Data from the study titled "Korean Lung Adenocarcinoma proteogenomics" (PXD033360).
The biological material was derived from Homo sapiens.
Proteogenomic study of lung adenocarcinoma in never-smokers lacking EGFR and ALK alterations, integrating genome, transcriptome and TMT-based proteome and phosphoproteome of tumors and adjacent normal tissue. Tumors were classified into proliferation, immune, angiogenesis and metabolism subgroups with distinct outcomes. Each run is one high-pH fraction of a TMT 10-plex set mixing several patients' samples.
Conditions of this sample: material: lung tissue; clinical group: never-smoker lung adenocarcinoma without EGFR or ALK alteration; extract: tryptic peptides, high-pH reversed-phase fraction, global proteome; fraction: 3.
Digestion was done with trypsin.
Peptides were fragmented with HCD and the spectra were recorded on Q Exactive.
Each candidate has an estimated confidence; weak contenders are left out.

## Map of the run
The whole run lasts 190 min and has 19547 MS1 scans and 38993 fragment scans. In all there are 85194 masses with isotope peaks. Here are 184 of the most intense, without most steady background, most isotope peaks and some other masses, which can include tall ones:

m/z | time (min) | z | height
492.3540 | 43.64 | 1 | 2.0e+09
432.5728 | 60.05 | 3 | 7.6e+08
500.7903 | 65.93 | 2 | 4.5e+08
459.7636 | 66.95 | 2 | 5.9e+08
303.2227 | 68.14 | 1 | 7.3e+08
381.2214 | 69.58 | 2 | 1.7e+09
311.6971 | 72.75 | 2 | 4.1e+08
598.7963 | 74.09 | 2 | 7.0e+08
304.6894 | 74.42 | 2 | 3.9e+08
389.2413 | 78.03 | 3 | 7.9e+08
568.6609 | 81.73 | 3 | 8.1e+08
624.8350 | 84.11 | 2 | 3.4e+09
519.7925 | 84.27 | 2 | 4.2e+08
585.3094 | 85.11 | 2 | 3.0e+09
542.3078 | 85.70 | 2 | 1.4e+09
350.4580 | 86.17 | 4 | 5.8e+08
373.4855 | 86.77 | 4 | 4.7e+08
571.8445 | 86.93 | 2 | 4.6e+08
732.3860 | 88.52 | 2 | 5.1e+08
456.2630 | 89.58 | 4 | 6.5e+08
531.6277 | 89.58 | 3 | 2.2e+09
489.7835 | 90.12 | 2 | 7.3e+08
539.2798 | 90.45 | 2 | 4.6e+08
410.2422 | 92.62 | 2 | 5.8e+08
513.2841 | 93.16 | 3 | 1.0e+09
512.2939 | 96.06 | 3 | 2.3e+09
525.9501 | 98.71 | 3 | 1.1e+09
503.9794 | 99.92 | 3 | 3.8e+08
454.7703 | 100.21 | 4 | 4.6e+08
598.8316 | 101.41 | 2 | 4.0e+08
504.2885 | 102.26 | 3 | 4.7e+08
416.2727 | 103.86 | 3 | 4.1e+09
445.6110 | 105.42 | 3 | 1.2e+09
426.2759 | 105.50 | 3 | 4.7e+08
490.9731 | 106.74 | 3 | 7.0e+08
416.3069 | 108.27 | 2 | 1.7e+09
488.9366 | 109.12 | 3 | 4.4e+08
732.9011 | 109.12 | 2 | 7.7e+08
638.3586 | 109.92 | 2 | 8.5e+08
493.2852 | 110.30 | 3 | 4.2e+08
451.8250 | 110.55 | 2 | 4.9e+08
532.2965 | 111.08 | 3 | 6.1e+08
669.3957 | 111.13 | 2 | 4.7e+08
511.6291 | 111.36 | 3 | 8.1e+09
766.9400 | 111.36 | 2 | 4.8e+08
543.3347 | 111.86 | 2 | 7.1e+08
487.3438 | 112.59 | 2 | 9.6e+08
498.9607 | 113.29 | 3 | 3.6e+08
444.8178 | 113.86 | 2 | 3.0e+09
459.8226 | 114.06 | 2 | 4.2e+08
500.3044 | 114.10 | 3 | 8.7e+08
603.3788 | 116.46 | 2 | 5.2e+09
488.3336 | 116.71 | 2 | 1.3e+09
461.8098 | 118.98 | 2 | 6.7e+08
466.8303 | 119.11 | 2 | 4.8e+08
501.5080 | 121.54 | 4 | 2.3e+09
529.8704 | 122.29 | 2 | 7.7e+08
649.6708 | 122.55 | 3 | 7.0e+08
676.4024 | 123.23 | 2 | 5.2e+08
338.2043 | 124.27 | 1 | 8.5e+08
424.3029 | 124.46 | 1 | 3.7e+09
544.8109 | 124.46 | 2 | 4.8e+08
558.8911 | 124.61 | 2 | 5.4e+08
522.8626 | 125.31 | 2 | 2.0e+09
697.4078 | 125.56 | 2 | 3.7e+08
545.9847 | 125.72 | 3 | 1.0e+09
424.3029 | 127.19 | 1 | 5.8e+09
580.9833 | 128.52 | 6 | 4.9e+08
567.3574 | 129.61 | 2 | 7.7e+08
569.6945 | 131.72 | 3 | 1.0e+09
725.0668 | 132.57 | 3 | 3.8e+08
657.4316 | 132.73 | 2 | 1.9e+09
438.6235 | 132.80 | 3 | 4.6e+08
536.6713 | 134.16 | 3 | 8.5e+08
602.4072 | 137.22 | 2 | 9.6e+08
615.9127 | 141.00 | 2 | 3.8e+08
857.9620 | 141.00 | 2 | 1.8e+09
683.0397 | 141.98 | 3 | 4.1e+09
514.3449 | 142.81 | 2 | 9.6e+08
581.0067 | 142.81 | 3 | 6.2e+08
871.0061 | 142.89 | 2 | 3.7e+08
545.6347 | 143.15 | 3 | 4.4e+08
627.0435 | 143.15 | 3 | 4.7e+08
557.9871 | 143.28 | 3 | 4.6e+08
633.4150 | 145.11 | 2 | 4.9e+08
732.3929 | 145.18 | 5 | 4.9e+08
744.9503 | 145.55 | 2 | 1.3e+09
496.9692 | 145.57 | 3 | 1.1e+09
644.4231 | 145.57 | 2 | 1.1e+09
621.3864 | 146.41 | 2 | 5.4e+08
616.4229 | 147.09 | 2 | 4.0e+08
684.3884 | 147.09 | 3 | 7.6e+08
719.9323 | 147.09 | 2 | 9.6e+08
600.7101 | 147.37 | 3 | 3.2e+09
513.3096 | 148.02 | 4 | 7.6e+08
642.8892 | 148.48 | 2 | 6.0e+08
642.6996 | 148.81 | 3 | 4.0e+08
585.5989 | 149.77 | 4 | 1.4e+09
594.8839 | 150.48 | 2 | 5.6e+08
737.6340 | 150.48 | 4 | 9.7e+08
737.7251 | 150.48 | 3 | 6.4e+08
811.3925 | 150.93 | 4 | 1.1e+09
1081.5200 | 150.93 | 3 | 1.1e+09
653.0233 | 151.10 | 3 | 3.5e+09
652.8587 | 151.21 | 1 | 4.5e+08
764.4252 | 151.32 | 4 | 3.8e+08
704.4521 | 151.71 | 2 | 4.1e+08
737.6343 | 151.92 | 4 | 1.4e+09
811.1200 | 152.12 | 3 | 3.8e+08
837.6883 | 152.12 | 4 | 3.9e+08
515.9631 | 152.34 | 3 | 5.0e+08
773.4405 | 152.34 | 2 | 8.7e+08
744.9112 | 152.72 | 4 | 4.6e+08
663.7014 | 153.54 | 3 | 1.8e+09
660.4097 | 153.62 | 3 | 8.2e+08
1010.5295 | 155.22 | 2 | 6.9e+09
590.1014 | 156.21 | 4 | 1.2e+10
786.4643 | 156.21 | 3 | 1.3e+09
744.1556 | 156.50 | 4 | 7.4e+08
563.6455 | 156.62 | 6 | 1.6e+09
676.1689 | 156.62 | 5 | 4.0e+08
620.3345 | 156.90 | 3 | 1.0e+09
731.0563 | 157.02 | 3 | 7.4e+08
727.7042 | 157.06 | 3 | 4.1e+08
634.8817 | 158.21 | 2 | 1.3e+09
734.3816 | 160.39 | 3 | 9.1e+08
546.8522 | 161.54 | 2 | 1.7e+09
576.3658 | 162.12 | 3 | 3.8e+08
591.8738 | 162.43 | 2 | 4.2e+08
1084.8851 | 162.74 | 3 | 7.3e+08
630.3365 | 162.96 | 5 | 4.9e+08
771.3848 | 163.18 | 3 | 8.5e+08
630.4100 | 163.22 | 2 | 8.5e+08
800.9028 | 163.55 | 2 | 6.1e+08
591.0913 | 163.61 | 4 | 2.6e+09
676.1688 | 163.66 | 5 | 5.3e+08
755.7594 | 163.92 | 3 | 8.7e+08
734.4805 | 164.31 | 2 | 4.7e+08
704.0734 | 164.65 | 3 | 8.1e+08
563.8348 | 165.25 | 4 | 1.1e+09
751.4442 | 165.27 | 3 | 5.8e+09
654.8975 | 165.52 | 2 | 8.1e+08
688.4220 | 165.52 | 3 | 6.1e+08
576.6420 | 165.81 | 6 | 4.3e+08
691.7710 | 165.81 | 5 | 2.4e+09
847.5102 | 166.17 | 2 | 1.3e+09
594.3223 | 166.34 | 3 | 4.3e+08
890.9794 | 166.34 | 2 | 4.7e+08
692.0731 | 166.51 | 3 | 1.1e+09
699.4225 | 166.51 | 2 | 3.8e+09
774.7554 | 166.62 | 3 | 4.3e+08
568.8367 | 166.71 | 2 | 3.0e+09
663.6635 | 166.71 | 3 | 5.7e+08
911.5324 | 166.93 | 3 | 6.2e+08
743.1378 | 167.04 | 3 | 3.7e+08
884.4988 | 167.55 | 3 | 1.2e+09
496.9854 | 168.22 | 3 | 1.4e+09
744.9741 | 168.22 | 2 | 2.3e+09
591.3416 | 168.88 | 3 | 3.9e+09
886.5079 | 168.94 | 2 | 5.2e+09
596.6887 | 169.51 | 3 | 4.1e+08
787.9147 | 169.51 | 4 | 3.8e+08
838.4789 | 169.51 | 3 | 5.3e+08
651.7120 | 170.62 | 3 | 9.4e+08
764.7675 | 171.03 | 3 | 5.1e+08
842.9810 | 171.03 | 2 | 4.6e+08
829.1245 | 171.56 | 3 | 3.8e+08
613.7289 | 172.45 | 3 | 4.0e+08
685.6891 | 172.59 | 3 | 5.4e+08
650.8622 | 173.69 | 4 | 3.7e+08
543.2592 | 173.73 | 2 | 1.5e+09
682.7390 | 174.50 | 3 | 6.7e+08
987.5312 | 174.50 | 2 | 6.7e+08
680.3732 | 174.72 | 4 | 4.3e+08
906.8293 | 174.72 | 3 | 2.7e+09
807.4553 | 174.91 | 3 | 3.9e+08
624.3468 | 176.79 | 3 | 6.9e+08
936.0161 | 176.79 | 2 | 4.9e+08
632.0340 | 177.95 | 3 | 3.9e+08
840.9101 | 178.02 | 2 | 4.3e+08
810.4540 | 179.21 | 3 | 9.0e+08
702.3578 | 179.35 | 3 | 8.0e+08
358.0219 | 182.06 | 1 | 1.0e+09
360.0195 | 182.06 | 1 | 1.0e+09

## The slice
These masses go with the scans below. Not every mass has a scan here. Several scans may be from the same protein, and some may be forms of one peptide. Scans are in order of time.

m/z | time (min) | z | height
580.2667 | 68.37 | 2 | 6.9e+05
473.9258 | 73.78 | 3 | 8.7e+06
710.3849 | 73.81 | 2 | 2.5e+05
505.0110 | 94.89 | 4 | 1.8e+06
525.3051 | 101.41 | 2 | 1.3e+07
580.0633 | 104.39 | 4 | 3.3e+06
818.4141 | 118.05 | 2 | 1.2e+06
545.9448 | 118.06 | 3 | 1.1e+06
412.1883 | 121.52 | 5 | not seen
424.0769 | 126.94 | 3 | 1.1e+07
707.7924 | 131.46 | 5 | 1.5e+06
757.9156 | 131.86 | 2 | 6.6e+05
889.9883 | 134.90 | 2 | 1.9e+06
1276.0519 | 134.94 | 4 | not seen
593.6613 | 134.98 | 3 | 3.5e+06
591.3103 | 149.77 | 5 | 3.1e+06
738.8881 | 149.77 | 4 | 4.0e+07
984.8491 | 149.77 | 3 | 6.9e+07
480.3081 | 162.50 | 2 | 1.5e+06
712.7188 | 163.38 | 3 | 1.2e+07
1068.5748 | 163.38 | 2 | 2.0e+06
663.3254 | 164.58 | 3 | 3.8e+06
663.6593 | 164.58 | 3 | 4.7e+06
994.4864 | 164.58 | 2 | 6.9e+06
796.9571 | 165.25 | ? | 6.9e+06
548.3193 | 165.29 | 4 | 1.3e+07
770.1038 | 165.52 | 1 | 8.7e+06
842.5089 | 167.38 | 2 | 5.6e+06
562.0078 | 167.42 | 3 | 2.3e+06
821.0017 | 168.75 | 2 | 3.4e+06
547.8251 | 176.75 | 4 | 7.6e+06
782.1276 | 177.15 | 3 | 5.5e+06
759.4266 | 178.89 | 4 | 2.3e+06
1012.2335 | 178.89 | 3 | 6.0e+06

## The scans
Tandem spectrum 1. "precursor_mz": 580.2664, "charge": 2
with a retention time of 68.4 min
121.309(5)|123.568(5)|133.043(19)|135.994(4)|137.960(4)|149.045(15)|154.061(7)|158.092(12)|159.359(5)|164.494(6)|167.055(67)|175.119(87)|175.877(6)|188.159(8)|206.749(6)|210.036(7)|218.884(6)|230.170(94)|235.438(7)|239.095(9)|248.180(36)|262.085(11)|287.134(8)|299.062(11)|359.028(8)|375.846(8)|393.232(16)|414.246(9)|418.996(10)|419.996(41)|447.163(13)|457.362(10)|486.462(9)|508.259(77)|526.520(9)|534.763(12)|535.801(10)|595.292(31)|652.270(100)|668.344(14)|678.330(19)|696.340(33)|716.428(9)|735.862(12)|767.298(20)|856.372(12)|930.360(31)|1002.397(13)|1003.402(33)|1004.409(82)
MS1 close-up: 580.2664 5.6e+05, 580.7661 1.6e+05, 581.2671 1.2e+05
Suggested sequence: (+229.16)-YDSTC(+57.02)ER (99%)
Source protein: Complement component C8 alpha chain (C8A, P07357)
Ions assigned:
133.04 → immonium C(cam)
158.09 → y1-NH3
175.12 → y1
230.17 → cleaved tag
287.13 → y2-NH3
393.23 → b1
447.16 → y3-NH3
508.26 → b2
595.29 → b3
652.27 → y5
668.34 → a4
678.33 → b4-H2O
696.34 → b4
767.30 → y6
856.37 → b5

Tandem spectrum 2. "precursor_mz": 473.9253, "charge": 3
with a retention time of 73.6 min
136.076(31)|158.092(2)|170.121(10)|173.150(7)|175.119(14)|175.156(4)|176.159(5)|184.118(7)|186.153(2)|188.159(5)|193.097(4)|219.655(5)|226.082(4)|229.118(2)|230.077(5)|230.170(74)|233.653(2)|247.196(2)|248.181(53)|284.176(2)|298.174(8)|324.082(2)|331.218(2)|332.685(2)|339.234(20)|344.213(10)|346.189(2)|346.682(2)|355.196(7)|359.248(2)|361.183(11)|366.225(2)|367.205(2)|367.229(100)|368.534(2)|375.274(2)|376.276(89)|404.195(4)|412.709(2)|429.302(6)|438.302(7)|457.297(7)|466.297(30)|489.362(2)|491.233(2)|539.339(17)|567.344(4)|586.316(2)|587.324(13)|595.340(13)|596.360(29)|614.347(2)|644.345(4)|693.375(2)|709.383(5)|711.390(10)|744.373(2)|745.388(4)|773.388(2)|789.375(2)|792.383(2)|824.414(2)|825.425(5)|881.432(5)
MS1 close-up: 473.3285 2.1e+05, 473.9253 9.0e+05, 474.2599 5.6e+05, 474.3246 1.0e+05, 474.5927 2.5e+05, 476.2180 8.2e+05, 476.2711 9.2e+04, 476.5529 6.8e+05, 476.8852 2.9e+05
Suggested sequence: (+229.16)-HVENDGYK(+229.16) (99%)
Source protein: Phosphomannomutase 2 (PMM2, O15305)
Ions assigned:
136.08 → immonium Y
184.12 → b1++
229.12 → internal VE
230.08 → internal ND
230.17 → cleaved tag
233.65 → b2++
298.17 → b3++
339.23 → a1
346.19 → b4-H2O++
346.68 → b4-NH3++
355.20 → b4++
359.25 → y1-NH3
367.23 → b1
376.28 → y1
404.20 → b5-NH3++
412.71 → b5++
438.30 → a2
466.30 → b2
539.34 → y2
567.34 → a3
595.34 → b3
596.36 → y3
693.38 → y4-H2O
709.38 → b4
711.39 → y4
824.41 → b5
825.43 → y5
881.43 → b6

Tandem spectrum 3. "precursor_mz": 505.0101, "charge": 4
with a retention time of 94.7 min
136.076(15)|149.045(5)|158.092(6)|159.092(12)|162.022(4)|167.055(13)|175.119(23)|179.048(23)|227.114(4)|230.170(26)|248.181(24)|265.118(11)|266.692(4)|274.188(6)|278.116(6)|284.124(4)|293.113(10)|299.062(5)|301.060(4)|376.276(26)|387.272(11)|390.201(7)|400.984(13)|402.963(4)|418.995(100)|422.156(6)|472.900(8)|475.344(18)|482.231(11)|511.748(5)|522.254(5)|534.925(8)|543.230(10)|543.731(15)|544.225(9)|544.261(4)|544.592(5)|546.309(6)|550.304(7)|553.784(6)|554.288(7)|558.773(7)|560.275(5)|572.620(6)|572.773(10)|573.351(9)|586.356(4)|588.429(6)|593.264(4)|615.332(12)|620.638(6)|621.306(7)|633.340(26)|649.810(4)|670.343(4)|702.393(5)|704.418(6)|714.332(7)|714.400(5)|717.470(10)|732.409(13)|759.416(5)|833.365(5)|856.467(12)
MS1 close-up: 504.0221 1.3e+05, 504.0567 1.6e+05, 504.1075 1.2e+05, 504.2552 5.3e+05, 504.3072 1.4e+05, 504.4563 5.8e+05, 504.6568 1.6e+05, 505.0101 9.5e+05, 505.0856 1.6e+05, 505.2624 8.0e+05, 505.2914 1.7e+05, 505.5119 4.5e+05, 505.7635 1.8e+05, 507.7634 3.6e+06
Suggested sequence: (+229.16)-C(+57.02)DRQESRPGEWLVR (99%)
Source protein: Protein HTATIP2 (HTATIP2, Q9BUP3)
Ions assigned:
158.09 → y1-NH3
159.09 → immonium W
175.12 → y1
230.17 → cleaved tag
274.19 → y2
284.12 → internal PGE
387.27 → y3
390.20 → b1
482.23 → b10+++
544.26 → b11+++
544.59 → b11+++ iso1
550.30 → y9++
572.77 → b7-NH3++
573.35 → y4
633.34 → a3
649.81 → b9-NH3++
670.34 → y11-NH3++
702.39 → y5
714.33 → b10-NH3++
759.42 → y6
856.47 → y7

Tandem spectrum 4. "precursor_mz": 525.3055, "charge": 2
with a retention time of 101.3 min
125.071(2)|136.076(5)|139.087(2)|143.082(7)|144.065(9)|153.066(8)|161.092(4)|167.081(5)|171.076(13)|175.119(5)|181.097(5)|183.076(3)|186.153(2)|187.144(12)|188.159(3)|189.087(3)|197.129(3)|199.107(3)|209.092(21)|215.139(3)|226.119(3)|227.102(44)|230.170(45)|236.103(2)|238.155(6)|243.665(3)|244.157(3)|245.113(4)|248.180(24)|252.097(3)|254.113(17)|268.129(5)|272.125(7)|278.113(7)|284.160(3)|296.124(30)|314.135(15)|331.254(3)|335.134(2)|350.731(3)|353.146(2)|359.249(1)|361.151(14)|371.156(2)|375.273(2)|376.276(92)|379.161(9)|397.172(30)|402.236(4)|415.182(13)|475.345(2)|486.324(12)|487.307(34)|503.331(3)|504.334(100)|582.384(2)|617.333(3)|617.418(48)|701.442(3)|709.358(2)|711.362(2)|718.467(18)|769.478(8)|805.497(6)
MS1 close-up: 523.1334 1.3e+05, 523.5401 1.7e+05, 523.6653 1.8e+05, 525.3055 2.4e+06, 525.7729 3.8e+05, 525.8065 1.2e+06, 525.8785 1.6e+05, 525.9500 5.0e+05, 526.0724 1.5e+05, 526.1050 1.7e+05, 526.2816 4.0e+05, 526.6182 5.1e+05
Suggested sequence: (+42.01)-TTSTLQK(+229.16) (99%)
Source protein: Vacuolar protein sorting-associated protein 4A (VPS4A, Q9UN37)
Ions assigned:
144.07 → b1
161.09 → internal TS-CO
171.08 → internal TS-H2O
187.14 → internal TL-CO
189.09 → internal TS
197.13 → internal TL-H2O
215.14 → internal TL
227.10 → b2-H2O
230.17 → cleaved tag
245.11 → b2
314.14 → b3-H2O
350.73 → y4-H2O++
359.25 → y1-NH3
376.28 → y1
415.18 → b4-H2O
486.32 → y2-H2O
487.31 → y2-NH3
504.33 → y2
617.42 → y3
701.44 → y4-NH3
718.47 → y4
805.50 → y5

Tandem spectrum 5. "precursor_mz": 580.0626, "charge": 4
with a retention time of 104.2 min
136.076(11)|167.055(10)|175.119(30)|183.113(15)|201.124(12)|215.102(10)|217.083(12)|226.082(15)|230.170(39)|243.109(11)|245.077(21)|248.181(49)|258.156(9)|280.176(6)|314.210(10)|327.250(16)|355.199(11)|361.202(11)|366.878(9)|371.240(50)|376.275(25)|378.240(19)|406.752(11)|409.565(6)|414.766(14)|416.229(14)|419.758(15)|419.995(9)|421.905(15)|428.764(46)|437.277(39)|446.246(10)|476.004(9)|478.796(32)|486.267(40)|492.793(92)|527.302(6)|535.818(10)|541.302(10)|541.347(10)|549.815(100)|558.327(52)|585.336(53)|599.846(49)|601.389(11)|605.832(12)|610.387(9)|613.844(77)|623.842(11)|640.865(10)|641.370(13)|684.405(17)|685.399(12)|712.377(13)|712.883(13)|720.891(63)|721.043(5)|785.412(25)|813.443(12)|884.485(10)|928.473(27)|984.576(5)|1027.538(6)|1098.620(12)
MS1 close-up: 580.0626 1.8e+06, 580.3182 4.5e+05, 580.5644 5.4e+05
Suggested sequence: (+229.16)-RLQQTQNQVDEVVDIM(+15.99)R (90%)
Source protein: Vesicle-associated membrane protein 3 (VAMP3, Q15836)
Ions assigned:
175.12 → y1
230.17 → cleaved tag
258.16 → y2-CH4SO
314.21 → b3++
371.24 → y3-CH4SO
378.24 → b4++
419.76 → b5-H2O++
428.76 → b5++
486.27 → y4-CH4SO
492.79 → b6++
541.30 → b7-NH3++
549.82 → b7++
585.34 → y5-CH4SO
610.39 → b3-NH3
613.84 → b8++
684.41 → y6-CH4SO
712.38 → b10-NH3++
712.88 → b10-NH3++ iso1
720.89 → b10++
785.41 → b11++
813.44 → y7-CH4SO
884.49 → b13++
928.47 → y8-CH4SO
984.58 → b6
1027.54 → y9-CH4SO
1098.62 → b7

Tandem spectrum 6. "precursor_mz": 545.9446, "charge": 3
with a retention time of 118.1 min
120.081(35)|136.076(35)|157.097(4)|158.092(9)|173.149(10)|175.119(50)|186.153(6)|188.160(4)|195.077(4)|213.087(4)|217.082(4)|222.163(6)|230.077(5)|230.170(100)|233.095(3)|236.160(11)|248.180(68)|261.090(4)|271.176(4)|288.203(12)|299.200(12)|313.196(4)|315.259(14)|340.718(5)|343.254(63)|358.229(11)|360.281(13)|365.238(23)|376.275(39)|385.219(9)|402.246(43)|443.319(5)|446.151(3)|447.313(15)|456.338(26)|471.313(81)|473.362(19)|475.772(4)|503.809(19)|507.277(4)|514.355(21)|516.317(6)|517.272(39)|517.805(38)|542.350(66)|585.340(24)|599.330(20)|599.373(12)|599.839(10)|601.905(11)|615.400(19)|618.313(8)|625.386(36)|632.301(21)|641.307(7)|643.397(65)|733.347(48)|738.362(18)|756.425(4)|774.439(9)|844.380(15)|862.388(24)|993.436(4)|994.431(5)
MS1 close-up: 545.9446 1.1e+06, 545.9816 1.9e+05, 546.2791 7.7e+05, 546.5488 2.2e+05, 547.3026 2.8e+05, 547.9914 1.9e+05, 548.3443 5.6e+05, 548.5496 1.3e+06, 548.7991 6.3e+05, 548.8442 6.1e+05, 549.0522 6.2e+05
Suggested sequence: (+229.16)-LQATMETDDNIR (99%)
Source protein: Lipopolysaccharide-responsive and beige-like anchor protein (LRBA, P50851)
Ions assigned:
158.09 → y1-NH3
175.12 → y1
217.08 → internal TD
230.08 → internal DN
230.17 → cleaved tag
233.10 → internal TM
261.09 → internal ME
271.18 → y2-NH3
288.20 → y2
315.26 → a1
343.25 → b1
385.22 → y3-NH3
402.25 → y3
443.32 → a2
446.15 → internal TDDN
471.31 → b2
514.36 → a3
517.27 → y4
542.35 → b3
615.40 → a4
625.39 → b4-H2O
632.30 → y5
643.40 → b4
733.35 → y6
756.43 → b5-H2O
774.44 → b5
844.38 → y7-H2O
862.39 → y7
993.44 → y8
994.43 → y8 iso1

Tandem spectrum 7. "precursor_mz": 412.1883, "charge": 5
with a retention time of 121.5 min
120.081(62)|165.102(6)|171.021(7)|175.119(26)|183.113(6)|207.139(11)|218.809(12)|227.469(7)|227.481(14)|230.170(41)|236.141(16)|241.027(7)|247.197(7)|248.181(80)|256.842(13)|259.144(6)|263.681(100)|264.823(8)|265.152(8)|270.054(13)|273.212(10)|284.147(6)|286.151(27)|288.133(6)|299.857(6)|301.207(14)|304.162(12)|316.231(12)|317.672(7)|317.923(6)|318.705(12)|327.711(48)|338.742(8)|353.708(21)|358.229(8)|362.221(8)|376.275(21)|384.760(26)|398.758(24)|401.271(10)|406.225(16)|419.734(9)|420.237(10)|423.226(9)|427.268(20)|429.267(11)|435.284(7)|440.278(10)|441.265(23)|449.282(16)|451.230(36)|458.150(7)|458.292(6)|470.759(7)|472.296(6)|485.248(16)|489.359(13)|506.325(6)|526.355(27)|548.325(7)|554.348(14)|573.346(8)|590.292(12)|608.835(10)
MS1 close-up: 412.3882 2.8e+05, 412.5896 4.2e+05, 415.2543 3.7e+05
Suggested sequence: unknown

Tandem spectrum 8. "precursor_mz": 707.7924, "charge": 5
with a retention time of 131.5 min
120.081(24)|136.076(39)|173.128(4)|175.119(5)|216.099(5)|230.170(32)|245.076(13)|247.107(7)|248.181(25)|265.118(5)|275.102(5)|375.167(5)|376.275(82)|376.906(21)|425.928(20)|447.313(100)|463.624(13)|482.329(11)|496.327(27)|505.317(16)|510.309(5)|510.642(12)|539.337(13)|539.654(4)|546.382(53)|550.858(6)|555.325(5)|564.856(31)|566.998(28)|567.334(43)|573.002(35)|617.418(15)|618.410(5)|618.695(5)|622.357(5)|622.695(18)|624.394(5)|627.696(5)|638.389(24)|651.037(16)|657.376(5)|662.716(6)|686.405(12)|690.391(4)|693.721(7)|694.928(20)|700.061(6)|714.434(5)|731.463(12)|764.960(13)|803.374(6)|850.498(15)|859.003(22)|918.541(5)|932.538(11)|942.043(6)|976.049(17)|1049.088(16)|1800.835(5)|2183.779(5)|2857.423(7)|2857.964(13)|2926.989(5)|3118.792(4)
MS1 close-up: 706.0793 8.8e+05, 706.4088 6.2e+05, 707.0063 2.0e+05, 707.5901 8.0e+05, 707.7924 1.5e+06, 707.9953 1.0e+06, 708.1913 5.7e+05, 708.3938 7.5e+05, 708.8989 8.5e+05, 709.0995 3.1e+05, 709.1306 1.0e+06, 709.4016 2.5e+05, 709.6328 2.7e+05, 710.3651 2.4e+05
Suggested sequence: (+229.16)-GK(+229.16)PIHHFLGTSTFSQYTVVDENAVAK(+229.16) picked at isotope +1 (90%)
Source protein: All-trans-retinol dehydrogenase [NAD(+)] ADH1B (ADH1B, P00325)
Ions assigned:
120.08 → immonium F
136.08 → immonium Y
216.10 → internal SQ
230.17 → cleaved tag
245.08 → internal DE
247.11 → internal YT-H2O
265.12 → internal YT
376.28 → y1
376.91 → b6+++
425.93 → b7+++
447.31 → y2
463.62 → b8+++
496.33 → b5++
546.38 → y3
564.86 → b6++
617.42 → y4
638.39 → b7++
694.93 → b8++
714.43 → y5-NH3
731.46 → y5
764.96 → b10-H2O++
859.00 → b12-H2O++
932.54 → b13-H2O++
976.05 → b14-H2O++
1049.09 → b15++

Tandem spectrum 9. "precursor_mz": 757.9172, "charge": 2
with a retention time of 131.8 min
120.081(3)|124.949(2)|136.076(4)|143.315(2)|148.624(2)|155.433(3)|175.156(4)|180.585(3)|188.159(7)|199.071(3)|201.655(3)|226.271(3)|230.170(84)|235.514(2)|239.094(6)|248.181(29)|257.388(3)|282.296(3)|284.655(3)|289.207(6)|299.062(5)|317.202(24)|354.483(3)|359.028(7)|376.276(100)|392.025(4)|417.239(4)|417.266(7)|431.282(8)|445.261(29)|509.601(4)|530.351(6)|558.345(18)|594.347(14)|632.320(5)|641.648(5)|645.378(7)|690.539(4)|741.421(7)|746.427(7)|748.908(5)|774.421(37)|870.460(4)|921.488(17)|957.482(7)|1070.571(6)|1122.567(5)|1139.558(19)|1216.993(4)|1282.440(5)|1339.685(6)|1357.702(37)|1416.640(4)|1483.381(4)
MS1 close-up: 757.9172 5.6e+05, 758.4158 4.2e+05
Suggested sequence: (+229.16)-SQLSEFW(+31.99)K(+229.16) (90%)
Source protein: Cathepsin E (CTSE, P14091)
Ions assigned:
120.08 → immonium F
230.17 → cleaved tag
289.21 → a1
317.20 → b1
376.28 → y1
417.27 → a2
445.26 → b2
530.35 → a3
558.35 → b3
594.35 → y2
645.38 → b4
746.43 → a5
748.91 → parent-H2O++
774.42 → b5
870.46 → y4
921.49 → b6
957.48 → y5
1070.57 → y6
1139.56 → b7

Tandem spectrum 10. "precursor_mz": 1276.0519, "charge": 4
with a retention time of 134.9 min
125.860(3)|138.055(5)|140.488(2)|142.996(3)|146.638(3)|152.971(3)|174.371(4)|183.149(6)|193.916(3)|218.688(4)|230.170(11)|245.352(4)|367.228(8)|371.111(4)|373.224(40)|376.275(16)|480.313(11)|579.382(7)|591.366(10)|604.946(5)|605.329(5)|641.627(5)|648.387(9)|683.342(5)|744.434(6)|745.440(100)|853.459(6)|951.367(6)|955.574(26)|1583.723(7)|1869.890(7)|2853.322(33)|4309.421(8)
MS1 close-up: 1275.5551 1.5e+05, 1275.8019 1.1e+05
Suggested sequence: (+229.16)-HLVC(+57.02)NGDQDC(+57.02)LDGSDEDDC(+57.02)EDVRAIDEDC(+57.02)SQYEPIPGSQK(+229.16) picked at isotope +2 (40%); else (+229.16)-HLVC(+57.02)N(+0.98)GDQDC(+57.02)LDGSDEDDC(+57.02)EDVRAIDEDC(+57.02)SQYEPIPGSQK(+229.16) picked at isotope +1 (10%); else (+229.16)-HLVC(+57.02)NGDQ(+0.98)DC(+57.02)LDGSDEDDC(+57.02)EDVRAIDEDC(+57.02)SQYEPIPGSQK(+229.16) picked at isotope +1 (5%); else (+229.16)-HLVC(+57.02)NGDQDC(+57.02)LDGSDEDDC(+57.02)EDVRAIDEDC(+57.02)SQ(+0.98)YEPIPGSQK(+229.16) picked at isotope +1 (5%)
A deamidated peptide is hard to tell from a heavier isotope of the unmodified one.
Source protein: Complement component C8 alpha chain (C8A, P07357), if the peptide is right
Ions assigned (first sequence):
230.17 → cleaved tag
367.23 → b1
373.22 → y5++
376.28 → y1
480.31 → b2
579.38 → b3
591.37 → y3
648.39 → y4
745.44 → y5
853.46 → b5
955.57 → y7

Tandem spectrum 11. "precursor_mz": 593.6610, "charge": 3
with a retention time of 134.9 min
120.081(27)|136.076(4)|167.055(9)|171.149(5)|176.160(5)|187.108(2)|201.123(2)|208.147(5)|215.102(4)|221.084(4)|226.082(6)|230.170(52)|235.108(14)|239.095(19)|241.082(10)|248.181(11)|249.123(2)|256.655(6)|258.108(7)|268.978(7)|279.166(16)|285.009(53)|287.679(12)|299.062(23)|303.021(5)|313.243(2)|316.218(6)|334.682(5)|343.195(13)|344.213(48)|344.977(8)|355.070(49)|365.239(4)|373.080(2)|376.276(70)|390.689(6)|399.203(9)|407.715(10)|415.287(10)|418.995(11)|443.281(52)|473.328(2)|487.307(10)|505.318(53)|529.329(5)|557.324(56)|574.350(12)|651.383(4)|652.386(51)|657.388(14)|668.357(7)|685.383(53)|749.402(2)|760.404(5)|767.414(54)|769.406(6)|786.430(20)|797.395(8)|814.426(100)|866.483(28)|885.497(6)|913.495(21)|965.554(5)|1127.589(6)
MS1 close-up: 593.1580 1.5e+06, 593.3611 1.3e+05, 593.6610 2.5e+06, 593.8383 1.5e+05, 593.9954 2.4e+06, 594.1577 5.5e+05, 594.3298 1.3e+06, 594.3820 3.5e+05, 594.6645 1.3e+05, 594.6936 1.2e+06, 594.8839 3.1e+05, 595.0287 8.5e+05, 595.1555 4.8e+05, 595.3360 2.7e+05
Suggested sequence: (+229.16)-NVNQEVVDFEK(+229.16) (99%)
Source protein: Protein HTATIP2 (HTATIP2, Q9BUP3)
Ions assigned:
120.08 → immonium F
187.11 → internal VD-CO
215.10 → internal VD
230.17 → cleaved tag
258.11 → internal QE
316.22 → a1
344.21 → b1
376.28 → y1
415.29 → a2
443.28 → b2
487.31 → y2-H2O
505.32 → y2
529.33 → a3
557.32 → b3
652.39 → y3
657.39 → a4
668.36 → b4-NH3
685.38 → b4
749.40 → y4-H2O
767.41 → y4
786.43 → a5
797.40 → b5-NH3
814.43 → b5
866.48 → y5
885.50 → a6
913.50 → b6
965.55 → y6
1127.59 → b8

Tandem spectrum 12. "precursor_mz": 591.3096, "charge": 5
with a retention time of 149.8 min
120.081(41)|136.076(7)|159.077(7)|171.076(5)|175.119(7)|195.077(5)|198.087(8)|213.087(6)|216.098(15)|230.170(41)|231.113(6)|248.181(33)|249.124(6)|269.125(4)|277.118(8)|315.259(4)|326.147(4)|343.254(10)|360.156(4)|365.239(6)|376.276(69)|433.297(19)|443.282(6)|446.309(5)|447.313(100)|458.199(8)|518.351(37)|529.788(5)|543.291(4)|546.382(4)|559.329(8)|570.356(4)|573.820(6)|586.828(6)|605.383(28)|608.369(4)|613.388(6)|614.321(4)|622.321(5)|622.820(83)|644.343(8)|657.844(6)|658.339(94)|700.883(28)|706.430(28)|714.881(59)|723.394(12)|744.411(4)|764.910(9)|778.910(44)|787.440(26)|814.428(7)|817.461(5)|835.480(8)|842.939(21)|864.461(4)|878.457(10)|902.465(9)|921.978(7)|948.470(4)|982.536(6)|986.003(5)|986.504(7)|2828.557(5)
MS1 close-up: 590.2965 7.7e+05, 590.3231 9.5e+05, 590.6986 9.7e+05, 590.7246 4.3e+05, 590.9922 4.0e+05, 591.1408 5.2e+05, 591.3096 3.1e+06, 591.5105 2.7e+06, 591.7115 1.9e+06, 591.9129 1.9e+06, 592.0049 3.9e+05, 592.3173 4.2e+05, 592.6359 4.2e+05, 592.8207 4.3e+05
Suggested sequence: (+229.16)-LSELDDRADALQAGASQFETSAAK(+229.16) (99%)
Source protein: Vesicle-associated membrane protein 3 (VAMP3, Q15836) (or a close relative)
Ions assigned:
120.08 → immonium F
159.08 → internal AS
198.09 → internal SQ-H2O
216.10 → internal SQ
230.17 → cleaved tag
249.12 → internal FE-CO
277.12 → internal FE
315.26 → a1
343.25 → b1
376.28 → y1
447.31 → y2
458.20 → internal DDRA
518.35 → y3
529.79 → b7++
559.33 → b3
605.38 → y4
622.82 → b9++
658.34 → b10++
706.43 → y5
714.88 → b11++
778.91 → b12++
787.44 → b5
814.43 → b13++
817.46 → y6-H2O
835.48 → y6
842.94 → b14++
878.46 → b15++
902.47 → b6
921.98 → b16++
982.54 → y7
986.00 → b17++
986.50 → b17++ iso1

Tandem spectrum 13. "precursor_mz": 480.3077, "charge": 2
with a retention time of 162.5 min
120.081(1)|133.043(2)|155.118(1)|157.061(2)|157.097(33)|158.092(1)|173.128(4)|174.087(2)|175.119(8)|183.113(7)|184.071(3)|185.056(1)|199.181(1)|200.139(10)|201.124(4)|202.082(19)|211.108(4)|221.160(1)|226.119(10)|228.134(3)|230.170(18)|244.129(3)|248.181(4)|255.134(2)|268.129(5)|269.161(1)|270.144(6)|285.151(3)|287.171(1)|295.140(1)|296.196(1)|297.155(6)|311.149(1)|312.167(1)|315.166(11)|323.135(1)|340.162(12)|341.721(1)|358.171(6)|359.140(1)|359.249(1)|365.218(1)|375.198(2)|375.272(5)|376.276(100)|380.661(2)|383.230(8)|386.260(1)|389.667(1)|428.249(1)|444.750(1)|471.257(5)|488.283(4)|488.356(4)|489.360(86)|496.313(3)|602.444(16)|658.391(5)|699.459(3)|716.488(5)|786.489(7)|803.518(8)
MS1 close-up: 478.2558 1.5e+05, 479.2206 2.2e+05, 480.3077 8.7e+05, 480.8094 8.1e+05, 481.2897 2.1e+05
Suggested sequence: VGQSVLK(+229.16) (70%); else VGSQVLK(+229.16) (15%)
The peaks leave doubt about the order of one residue pair.
Source protein: Lysine-specific demethylase 3B (KDM3B, Q7LBC6), if the peptide is right
Ions assigned (first sequence):
157.10 → b2
230.17 → cleaved tag
268.13 → b3-NH3
297.16 → internal QSV-H2O
315.17 → internal QSV
359.25 → y1-NH3
376.28 → y1
428.25 → internal QSVL
471.26 → b5
489.36 → y2
786.49 → y5-NH3
803.52 → y5

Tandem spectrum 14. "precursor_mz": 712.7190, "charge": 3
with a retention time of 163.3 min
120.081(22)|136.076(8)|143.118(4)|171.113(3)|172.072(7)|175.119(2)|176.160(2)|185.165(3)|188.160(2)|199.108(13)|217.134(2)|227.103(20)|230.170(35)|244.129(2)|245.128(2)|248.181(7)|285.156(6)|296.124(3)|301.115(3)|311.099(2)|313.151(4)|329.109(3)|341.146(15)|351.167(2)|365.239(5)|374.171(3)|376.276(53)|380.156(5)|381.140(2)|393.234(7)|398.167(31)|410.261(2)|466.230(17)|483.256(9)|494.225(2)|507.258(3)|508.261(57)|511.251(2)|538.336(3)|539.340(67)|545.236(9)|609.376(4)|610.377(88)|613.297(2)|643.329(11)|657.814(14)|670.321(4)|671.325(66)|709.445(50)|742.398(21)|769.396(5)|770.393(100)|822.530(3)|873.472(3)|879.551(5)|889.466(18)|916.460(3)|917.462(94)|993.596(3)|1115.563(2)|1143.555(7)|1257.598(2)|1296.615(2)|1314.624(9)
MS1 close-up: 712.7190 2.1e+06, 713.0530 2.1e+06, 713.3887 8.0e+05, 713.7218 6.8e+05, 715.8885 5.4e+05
Suggested sequence: (+229.16)-YDYVFPENGLVAYK(+229.16) (99%)
Source protein: Phosphomannomutase 2 (PMM2, O15305)
Ions assigned:
120.08 → immonium F
136.08 → immonium Y
143.12 → internal GL-CO
171.11 → internal GL
172.07 → internal NG
199.11 → internal PE-CO
217.13 → internal FP-CO
227.10 → internal PE
230.17 → cleaved tag
245.13 → internal FP
285.16 → internal NGL
301.12 → internal ENG
341.15 → internal PEN
365.24 → a1
374.17 → internal FPE
376.28 → y1
393.23 → b1
398.17 → internal PENG
507.26 → internal YVFP
508.26 → b2
511.25 → internal PENGL
539.34 → y2
610.38 → y3
643.33 → a3
671.33 → b3
709.45 → y4
742.40 → a4
770.39 → b4
822.53 → y5
879.55 → y6
889.47 → a5
917.46 → b5
993.60 → y7
1115.56 → a7
1143.56 → b7
1257.60 → b8
1296.62 → b9-H2O
1314.62 → b9

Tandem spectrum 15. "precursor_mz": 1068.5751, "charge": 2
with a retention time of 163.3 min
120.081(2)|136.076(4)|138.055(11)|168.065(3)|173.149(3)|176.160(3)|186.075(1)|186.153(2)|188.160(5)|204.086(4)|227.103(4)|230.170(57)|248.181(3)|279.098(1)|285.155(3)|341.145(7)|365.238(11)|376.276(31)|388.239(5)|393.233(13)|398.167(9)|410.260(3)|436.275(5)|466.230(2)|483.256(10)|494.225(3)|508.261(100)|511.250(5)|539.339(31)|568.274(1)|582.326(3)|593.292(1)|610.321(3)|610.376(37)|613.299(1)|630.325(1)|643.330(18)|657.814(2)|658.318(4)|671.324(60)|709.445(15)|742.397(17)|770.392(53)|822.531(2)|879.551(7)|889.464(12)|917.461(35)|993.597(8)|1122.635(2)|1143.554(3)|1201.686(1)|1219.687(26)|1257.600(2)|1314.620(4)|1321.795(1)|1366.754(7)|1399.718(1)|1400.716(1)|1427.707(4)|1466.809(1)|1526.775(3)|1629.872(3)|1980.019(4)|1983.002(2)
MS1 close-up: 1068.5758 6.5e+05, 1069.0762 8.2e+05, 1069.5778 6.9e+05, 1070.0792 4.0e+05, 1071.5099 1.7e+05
The same neutral mass as scan 14, at another charge and at about the same time. The peaks in common include scan 14's b9, y1, y2, y3, y4, y5, y6 and y7.
Suggested sequence: (+229.16)-YDYVFPENGLVAYK(+229.16) (99%)
Source protein: Phosphomannomutase 2 (PMM2, O15305)
Ions assigned:
120.08 → immonium F
136.08 → immonium Y
227.10 → internal PE
230.17 → cleaved tag
279.10 → internal DY
285.16 → internal NGL
341.15 → internal PEN
365.24 → a1
376.28 → y1
393.23 → b1
398.17 → internal PENG
508.26 → b2
511.25 → internal PENGL
539.34 → y2
610.32 → internal PENGLV
610.38 → y3
643.33 → a3
671.32 → b3
709.45 → y4
742.40 → a4
770.39 → b4
822.53 → y5
879.55 → y6
889.46 → a5
917.46 → b5
993.60 → y7
1122.64 → y8
1143.55 → b7
1201.69 → y9-H2O
1219.69 → y9
1257.60 → b8
1314.62 → b9
1366.75 → y10
1399.72 → a10
1400.72 → a10 iso1
1427.71 → b10
1526.78 → b11

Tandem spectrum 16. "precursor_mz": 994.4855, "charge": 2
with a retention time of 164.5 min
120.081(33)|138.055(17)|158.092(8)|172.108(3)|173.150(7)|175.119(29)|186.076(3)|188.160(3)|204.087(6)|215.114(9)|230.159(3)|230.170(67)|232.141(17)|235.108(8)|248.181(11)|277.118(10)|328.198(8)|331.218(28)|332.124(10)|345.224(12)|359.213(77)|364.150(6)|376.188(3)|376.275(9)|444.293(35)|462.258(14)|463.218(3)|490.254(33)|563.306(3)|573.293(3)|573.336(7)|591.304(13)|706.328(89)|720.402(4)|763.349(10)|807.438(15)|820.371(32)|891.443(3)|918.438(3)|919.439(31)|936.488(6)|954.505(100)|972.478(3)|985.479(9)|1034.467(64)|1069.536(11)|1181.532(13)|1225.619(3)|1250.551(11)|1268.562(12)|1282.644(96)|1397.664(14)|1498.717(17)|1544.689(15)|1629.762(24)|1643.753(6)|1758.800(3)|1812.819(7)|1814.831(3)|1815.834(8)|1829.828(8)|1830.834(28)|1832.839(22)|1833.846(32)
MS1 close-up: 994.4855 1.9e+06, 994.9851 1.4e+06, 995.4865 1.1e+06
Suggested sequence: (+229.16)-EMTDGGVDFSFEVIGR (99%)
Source protein: All-trans-retinol dehydrogenase [NAD(+)] ADH1B (ADH1B, P00325) (or a close relative)
Ions assigned:
120.08 → immonium F
158.09 → y1-NH3
175.12 → y1
215.11 → y2-NH3
230.17 → cleaved tag
232.14 → y2
235.11 → internal FS
277.12 → internal FE
328.20 → y3-NH3
331.22 → a1
345.22 → y3
359.21 → b1
364.15 → internal SFE
376.19 → internal FEV
444.29 → y4
462.26 → a2
463.22 → internal SFEV
490.25 → b2
563.31 → a3
573.29 → b3-H2O
573.34 → y5
591.30 → b3
706.33 → b4
720.40 → y6
763.35 → b5
807.44 → y7
820.37 → b6
891.44 → a7
919.44 → b7
936.49 → y8-H2O
954.51 → y8
985.48 → parent-H2O++
1034.47 → b8
1069.54 → y9
1181.53 → b9
1225.62 → y11
1250.55 → b10-H2O
1268.56 → b10
1282.64 → y12
1397.66 → y13
1498.72 → y14
1544.69 → b12
1629.76 → y15
1643.75 → b13

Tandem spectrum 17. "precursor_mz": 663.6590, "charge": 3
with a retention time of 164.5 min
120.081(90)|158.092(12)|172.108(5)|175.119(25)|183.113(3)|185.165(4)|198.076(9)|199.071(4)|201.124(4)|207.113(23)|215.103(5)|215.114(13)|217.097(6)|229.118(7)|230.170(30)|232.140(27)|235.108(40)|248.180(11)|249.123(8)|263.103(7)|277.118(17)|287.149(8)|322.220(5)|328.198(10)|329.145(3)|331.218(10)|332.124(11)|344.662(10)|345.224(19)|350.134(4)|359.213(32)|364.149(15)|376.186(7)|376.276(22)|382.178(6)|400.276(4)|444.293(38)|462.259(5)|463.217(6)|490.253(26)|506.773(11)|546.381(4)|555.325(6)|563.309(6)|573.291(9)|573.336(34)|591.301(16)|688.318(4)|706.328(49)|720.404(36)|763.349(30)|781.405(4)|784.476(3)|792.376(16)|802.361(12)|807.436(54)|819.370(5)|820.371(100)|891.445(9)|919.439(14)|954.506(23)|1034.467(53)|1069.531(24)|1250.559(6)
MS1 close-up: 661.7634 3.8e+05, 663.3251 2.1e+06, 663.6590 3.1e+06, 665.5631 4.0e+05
Suggested sequence: (+229.16)-EMTDGGVDFSFEVIGR picked at isotope +1 (99%)
Source protein: All-trans-retinol dehydrogenase [NAD(+)] ADH1B (ADH1B, P00325) (or a close relative)
Ions assigned:
120.08 → immonium F
158.09 → y1-NH3
175.12 → y1
201.12 → internal EV-CO
207.11 → internal FS-CO
215.10 → internal VD
215.11 → y2-NH3
217.10 → internal FS-H2O
229.12 → internal EV
230.17 → cleaved tag
232.14 → y2
235.11 → internal FS
249.12 → internal FE-CO
263.10 → internal DF
277.12 → internal FE
328.20 → y3-NH3
329.15 → internal DGGV
331.22 → a1
332.12 → internal DFS-H2O
345.22 → y3
350.13 → internal DFS
359.21 → b1
364.15 → internal SFE
376.19 → internal FEV
382.18 → internal FSF
444.29 → y4
462.26 → a2
463.22 → internal SFEV
490.25 → b2
555.33 → y5-H2O
563.31 → a3
573.29 → b3-H2O
573.34 → y5
591.30 → b3
688.32 → b4-H2O
706.33 → b4
720.40 → y6
763.35 → b5
792.38 → a6
802.36 → b6-H2O
807.44 → y7
820.37 → b6
891.45 → a7
919.44 → b7
954.51 → y8
1034.47 → b8
1069.53 → y9
1250.56 → b10-H2O

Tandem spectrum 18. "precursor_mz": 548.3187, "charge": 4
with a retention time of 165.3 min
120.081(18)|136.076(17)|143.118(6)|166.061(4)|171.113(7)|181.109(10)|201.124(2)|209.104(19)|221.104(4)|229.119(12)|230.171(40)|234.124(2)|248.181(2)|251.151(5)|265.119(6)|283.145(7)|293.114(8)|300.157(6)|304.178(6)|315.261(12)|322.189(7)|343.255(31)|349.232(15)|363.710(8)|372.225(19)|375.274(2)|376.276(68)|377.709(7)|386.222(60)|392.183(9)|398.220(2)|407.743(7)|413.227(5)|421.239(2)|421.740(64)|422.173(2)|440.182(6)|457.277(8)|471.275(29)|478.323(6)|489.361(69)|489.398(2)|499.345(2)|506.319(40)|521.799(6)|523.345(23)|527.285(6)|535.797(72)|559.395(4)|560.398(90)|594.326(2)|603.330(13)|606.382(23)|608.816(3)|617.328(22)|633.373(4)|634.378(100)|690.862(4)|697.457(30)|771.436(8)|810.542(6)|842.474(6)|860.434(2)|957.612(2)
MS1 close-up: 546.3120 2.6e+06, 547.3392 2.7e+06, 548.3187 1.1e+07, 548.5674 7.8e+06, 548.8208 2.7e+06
Suggested sequence: (+229.16)-LYQHAVEYFLHAIK(+229.16) (99%)
Source protein: Vacuolar protein sorting-associated protein 4A (VPS4A, Q9UN37)
Ions assigned:
120.08 → immonium F
136.08 → immonium Y
143.12 → internal AV-CO
171.11 → internal AV
181.11 → internal HA-CO
201.12 → internal VE-CO
209.10 → internal HA
229.12 → internal VE
230.17 → cleaved tag
251.15 → internal LH
265.12 → internal EY-CO
293.11 → internal EY
300.16 → internal AVE
315.26 → a1
322.19 → internal LHA
343.26 → b1
349.23 → y4++
376.28 → y1
377.71 → b4-NH3++
386.22 → b4++
392.18 → internal VEY
398.22 → internal FLH
413.23 → b5-NH3++
421.74 → b5++
422.17 → internal EYF-H2O
440.18 → internal EYF
471.28 → b6++
478.32 → a2
489.36 → y2
506.32 → b2
527.29 → b7-NH3++
535.80 → b7++
560.40 → y3
606.38 → a3
608.82 → b8-NH3++
617.33 → b8++
634.38 → b3
690.86 → b9++
697.46 → y4
771.44 → b4
810.54 → y5
842.47 → b5
957.61 → y6

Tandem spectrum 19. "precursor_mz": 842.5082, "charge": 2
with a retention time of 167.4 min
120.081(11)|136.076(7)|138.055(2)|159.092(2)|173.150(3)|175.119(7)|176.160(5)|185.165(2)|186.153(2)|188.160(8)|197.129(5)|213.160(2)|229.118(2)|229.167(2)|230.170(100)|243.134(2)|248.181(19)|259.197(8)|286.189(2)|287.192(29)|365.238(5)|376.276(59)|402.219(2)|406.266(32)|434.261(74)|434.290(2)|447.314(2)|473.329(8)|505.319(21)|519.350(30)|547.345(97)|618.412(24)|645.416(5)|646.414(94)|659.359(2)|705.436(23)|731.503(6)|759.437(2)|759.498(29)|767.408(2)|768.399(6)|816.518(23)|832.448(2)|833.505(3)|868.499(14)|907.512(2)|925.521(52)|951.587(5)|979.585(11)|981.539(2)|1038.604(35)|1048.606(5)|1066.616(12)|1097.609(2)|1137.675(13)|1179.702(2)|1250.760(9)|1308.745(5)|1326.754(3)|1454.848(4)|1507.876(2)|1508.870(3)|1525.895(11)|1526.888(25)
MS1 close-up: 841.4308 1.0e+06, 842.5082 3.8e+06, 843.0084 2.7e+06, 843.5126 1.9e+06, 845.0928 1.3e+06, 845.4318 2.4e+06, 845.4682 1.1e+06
Suggested sequence: (+229.16)-GFLVIGYSLEK(+229.16) (99%)
Source protein: Lipopolysaccharide-responsive and beige-like anchor protein (LRBA, P50851)
Ions assigned:
120.08 → immonium F
136.08 → immonium Y
185.17 → internal LV-CO
213.16 → internal LV
230.17 → cleaved tag
243.13 → internal LE
259.20 → a1
287.19 → b1
376.28 → y1
406.27 → a2
434.26 → b2
505.32 → y2
519.35 → a3
547.35 → b3
646.41 → b4
705.44 → y4
731.50 → a5
759.50 → b5
816.52 → b6
833.51 → parent-H2O++
868.50 → y5
907.51 → y6-H2O
925.52 → y6
951.59 → a7
979.59 → b7
1038.60 → y7
1048.61 → b8-H2O
1066.62 → b8
1137.68 → y8
1179.70 → b9
1250.76 → y9
1308.75 → b10

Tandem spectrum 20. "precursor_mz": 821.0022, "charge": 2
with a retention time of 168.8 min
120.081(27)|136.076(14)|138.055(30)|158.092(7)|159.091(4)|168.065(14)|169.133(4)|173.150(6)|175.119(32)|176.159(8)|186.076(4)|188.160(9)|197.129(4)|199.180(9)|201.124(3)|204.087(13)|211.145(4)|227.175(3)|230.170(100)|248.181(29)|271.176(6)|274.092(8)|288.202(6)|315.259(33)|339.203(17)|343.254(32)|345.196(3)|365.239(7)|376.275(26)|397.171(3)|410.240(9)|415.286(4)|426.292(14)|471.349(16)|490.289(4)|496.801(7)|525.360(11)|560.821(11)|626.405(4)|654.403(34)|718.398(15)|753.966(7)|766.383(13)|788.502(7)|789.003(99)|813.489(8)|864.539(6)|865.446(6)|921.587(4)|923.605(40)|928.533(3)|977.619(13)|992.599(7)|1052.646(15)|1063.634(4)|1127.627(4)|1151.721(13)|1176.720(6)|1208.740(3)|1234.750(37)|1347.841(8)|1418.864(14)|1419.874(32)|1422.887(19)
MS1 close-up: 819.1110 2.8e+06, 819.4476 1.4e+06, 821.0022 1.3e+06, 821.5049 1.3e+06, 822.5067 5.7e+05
Suggested sequence: (+229.16)-LM(+15.99)VEPLQAILIR (99%)
Source protein: Cullin-2 (CUL2, Q13617)
Ions assigned:
158.09 → y1-NH3
175.12 → y1
230.17 → cleaved tag
271.18 → y2-NH3
288.20 → y2
315.26 → a1
339.20 → internal PLQ
343.25 → b1
410.24 → internal PLQA
426.29 → b2-CH4SO
490.29 → b2
525.36 → b3-CH4SO
654.40 → b4-CH4SO
718.40 → b4
789.00 → parent-CH4SO++
864.54 → b6-CH4SO
923.61 → y8
928.53 → b6
992.60 → b7-CH4SO
1052.65 → y9
1063.63 → b8-CH4SO
1127.63 → b8
1151.72 → y10
1176.72 → b9-CH4SO
1234.75 → y11-CH4SO

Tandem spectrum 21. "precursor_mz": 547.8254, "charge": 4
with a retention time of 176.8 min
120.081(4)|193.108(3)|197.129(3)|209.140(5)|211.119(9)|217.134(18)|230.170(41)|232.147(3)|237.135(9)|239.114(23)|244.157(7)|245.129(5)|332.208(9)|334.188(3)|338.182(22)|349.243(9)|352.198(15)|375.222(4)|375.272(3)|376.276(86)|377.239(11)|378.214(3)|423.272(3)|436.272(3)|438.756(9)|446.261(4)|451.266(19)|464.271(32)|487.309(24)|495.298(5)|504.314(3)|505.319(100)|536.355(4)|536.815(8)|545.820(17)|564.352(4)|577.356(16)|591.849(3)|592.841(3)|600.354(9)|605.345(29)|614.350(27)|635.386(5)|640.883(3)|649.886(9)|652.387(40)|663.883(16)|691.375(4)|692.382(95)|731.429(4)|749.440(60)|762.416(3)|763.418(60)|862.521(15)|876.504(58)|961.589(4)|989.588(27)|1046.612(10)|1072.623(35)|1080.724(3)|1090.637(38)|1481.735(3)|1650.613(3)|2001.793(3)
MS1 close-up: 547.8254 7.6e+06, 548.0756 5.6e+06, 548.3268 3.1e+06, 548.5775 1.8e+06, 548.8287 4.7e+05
Suggested sequence: (+229.16)-FSLDALITHVLPFEK(+229.16) (99%)
Source protein: All-trans-retinol dehydrogenase [NAD(+)] ADH1B (ADH1B, P00325) (or a close relative)
Ions assigned:
120.08 → immonium F
209.14 → internal HV-CO
211.12 → internal TH-CO
217.13 → internal PF-CO
230.17 → cleaved tag
237.14 → internal HV
239.11 → internal TH
244.16 → y2-H2O++
245.13 → internal PF
334.19 → internal ITH-H2O
338.18 → internal THV
349.24 → a1
352.20 → internal ITH
375.22 → y4++
376.28 → y1
377.24 → b1
436.27 → a2
446.26 → b2-H2O
451.27 → internal ITHV
464.27 → b2
487.31 → y2-H2O
505.32 → y2
577.36 → b3
600.35 → y8++
605.35 → b9-H2O++
614.35 → b9++
652.39 → y3
663.88 → b10++
692.38 → b4
731.43 → y4-H2O
749.44 → y4
763.42 → b5
862.52 → y5
876.50 → b6
961.59 → y6
989.59 → b7
1072.62 → b8-H2O
1090.64 → b8

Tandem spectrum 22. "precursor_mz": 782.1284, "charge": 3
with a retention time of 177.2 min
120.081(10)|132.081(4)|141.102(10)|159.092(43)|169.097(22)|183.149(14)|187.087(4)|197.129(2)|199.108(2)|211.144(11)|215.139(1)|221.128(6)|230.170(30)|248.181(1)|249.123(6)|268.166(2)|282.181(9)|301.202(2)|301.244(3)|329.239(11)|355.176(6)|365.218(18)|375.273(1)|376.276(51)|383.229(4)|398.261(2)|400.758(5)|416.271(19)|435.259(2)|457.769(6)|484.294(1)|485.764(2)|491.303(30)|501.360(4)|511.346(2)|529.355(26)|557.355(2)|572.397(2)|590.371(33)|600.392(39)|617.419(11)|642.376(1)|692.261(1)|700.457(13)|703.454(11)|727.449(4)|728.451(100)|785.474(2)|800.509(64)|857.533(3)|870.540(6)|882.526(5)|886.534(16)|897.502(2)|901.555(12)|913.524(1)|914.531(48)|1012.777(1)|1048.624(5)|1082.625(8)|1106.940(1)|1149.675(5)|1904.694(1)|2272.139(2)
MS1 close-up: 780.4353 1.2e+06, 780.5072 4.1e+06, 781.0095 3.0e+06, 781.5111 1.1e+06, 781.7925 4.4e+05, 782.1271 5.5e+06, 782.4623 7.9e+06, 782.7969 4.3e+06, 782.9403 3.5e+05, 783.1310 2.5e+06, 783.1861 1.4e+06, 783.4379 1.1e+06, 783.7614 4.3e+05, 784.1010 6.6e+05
Suggested sequence: (+229.16)-VSIAQWPALTFTPLVDK(+229.16) (99%)
Source protein: Lysine-specific demethylase 3B (KDM3B, Q7LBC6)
Ions assigned:
120.08 → immonium F
141.10 → internal PA-CO
159.09 → immonium W
169.10 → internal PA
183.15 → internal PL-CO
197.13 → internal LT-H2O
199.11 → internal TP
211.14 → internal PL
215.14 → internal LT
221.13 → internal TF-CO
230.17 → cleaved tag
249.12 → internal TF
282.18 → internal PAL
301.24 → a1
329.24 → b1
355.18 → internal WPA
376.28 → y1
383.23 → internal PALT
398.26 → b2-H2O
400.76 → y5++
416.27 → b2
491.30 → y2
501.36 → a3
511.35 → b3-H2O
529.36 → b3
572.40 → a4
590.37 → y3
600.39 → b4
700.46 → a5
703.45 → y4
728.45 → b5
800.51 → y5
886.53 → a6
897.50 → b6-NH3
901.56 → y6
914.53 → b6
1048.62 → y7
1082.63 → b8
1149.68 → y8

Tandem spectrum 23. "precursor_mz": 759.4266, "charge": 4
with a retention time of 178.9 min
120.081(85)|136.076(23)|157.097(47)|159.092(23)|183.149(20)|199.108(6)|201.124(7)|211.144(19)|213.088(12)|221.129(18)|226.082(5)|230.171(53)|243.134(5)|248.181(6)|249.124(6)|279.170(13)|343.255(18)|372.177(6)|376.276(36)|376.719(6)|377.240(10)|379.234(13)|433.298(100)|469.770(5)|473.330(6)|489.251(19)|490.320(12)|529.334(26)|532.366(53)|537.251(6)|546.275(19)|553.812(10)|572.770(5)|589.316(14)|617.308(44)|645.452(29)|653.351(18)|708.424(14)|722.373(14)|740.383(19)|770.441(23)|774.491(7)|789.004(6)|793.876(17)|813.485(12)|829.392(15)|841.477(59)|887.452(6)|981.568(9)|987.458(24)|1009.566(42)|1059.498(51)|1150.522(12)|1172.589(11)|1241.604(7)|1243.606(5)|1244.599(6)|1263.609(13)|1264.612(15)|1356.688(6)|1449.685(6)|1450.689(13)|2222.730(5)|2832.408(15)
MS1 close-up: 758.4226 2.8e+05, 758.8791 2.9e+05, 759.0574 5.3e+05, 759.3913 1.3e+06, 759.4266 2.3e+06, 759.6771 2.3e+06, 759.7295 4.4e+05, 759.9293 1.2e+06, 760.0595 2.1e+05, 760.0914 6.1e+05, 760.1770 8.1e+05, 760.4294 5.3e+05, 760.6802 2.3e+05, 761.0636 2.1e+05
Suggested sequence: (+229.16)-LWPSGAPAPLVSIEELENQELVGK(+229.16) (90%)
Source protein: Receptor-interacting serine/threonine-protein kinase 3 (RIPK3, Q9Y572)
Ions assigned:
159.09 → immonium W
230.17 → cleaved tag
343.26 → b1
372.18 → internal IEE
376.28 → y1
379.23 → y5-NH3++
433.30 → y2
529.33 → b2
532.37 → y3
645.45 → y4
770.44 → b5
774.49 → y5
813.49 → a6
841.48 → b6
981.57 → a8
1009.57 → b8

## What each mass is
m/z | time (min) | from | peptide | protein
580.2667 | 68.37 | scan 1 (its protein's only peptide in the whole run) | (+229.16)-YDSTC(+57.02)ER | C8A (rests on one peptide)
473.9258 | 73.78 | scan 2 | (+229.16)-HVENDGYK(+229.16) | PMM2
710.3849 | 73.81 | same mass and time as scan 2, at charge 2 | (+229.16)-HVENDGYK(+229.16) | PMM2
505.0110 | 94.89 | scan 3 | (+229.16)-C(+57.02)DRQESRPGEWLVR | HTATIP2
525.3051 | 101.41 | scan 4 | (+42.01)-TTSTLQK(+229.16) | VPS4A
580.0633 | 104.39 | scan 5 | (+229.16)-RLQQTQNQVDEVVDIM(+15.99)R | VAMP3
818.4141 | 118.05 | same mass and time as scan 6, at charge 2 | (+229.16)-LQATMETDDNIR | LRBA
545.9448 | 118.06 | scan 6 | (+229.16)-LQATMETDDNIR | LRBA
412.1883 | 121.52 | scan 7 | no label | -
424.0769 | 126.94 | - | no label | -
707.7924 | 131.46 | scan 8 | (+229.16)-GK(+229.16)PIHHFLGTSTFSQYTVVDENAVAK(+229.16) picked at isotope +1 | ADH1B
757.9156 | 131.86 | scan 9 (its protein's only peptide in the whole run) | (+229.16)-SQLSEFW(+31.99)K(+229.16) | CTSE (rests on one peptide)
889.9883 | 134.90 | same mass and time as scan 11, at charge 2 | (+229.16)-NVNQEVVDFEK(+229.16) | HTATIP2
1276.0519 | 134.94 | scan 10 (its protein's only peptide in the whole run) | (+229.16)-HLVC(+57.02)NGDQDC(+57.02)LDGSDEDDC(+57.02)EDVRAIDEDC(+57.02)SQYEPIPGSQK(+229.16) picked at isotope +2 (only a guess) | C8A, if the peptide is right (rests on one peptide)
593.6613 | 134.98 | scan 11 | (+229.16)-NVNQEVVDFEK(+229.16) | HTATIP2
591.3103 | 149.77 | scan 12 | (+229.16)-LSELDDRADALQAGASQFETSAAK(+229.16) | VAMP3 (or a close relative)
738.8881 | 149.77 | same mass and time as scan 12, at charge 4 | (+229.16)-LSELDDRADALQAGASQFETSAAK(+229.16) | VAMP3 (or a close relative)
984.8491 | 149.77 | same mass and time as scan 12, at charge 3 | (+229.16)-LSELDDRADALQAGASQFETSAAK(+229.16) | VAMP3 (or a close relative)
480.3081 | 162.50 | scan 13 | VGQSVLK(+229.16) (uncertain) | KDM3B, if the peptide is right
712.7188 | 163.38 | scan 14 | (+229.16)-YDYVFPENGLVAYK(+229.16) | PMM2
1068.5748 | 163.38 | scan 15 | (+229.16)-YDYVFPENGLVAYK(+229.16) | PMM2
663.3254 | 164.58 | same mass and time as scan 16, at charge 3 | (+229.16)-EMTDGGVDFSFEVIGR | ADH1B (or a close relative)
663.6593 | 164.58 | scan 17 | (+229.16)-EMTDGGVDFSFEVIGR picked at isotope +1 | ADH1B (or a close relative)
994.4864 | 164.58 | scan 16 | (+229.16)-EMTDGGVDFSFEVIGR | ADH1B (or a close relative)
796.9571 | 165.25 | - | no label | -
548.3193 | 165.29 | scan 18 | (+229.16)-LYQHAVEYFLHAIK(+229.16) | VPS4A
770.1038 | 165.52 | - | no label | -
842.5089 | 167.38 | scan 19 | (+229.16)-GFLVIGYSLEK(+229.16) | LRBA
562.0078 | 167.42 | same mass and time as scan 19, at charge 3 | (+229.16)-GFLVIGYSLEK(+229.16) | LRBA
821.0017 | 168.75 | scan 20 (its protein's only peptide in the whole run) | (+229.16)-LM(+15.99)VEPLQAILIR | CUL2 (rests on one peptide)
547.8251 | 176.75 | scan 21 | (+229.16)-FSLDALITHVLPFEK(+229.16) | ADH1B (or a close relative)
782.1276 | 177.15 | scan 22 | (+229.16)-VSIAQWPALTFTPLVDK(+229.16) | KDM3B
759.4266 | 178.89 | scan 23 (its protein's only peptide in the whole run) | (+229.16)-LWPSGAPAPLVSIEELENQELVGK(+229.16) | RIPK3 (rests on one peptide)
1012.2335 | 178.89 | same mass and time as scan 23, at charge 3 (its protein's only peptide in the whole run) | (+229.16)-LWPSGAPAPLVSIEELENQELVGK(+229.16) | RIPK3 (rests on one peptide)

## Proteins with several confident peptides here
- Scans 2, 14 and 15: 2 peptides of Phosphomannomutase 2 (PMM2, O15305). These scans cover residues 64-77 and 195-202 of its 246 residues.
- Scans 3 and 11: 2 peptides of Protein HTATIP2 (HTATIP2, Q9BUP3). These scans cover residues 64-74 and 172-185 of its 242 residues.
- Scans 4 and 18: 2 peptides of Vacuolar protein sorting-associated protein 4A (VPS4A, Q9UN37). These scans cover residues 2-8 and 31-44 of its 437 residues.
- Scans 5 and 12: 2 peptides of Vesicle-associated membrane protein 3 (VAMP3, Q15836). These scans cover residues 14-30 and 43-66 of its 100 residues. 1 of the peptides could also come from a close relative.
- Scans 6 and 19: 2 peptides of Lipopolysaccharide-responsive and beige-like anchor protein (LRBA, P50851). These scans cover residues 524-534 and 2772-2783 of its 2863 residues.
- Scans 8, 16, 17 and 21: 3 peptides of All-trans-retinol dehydrogenase [NAD(+)] ADH1B (ADH1B, P00325). These scans cover residues 135-160, 257-272 and 341-355 of its 375 residues. 2 of the peptides could also come from a close relative.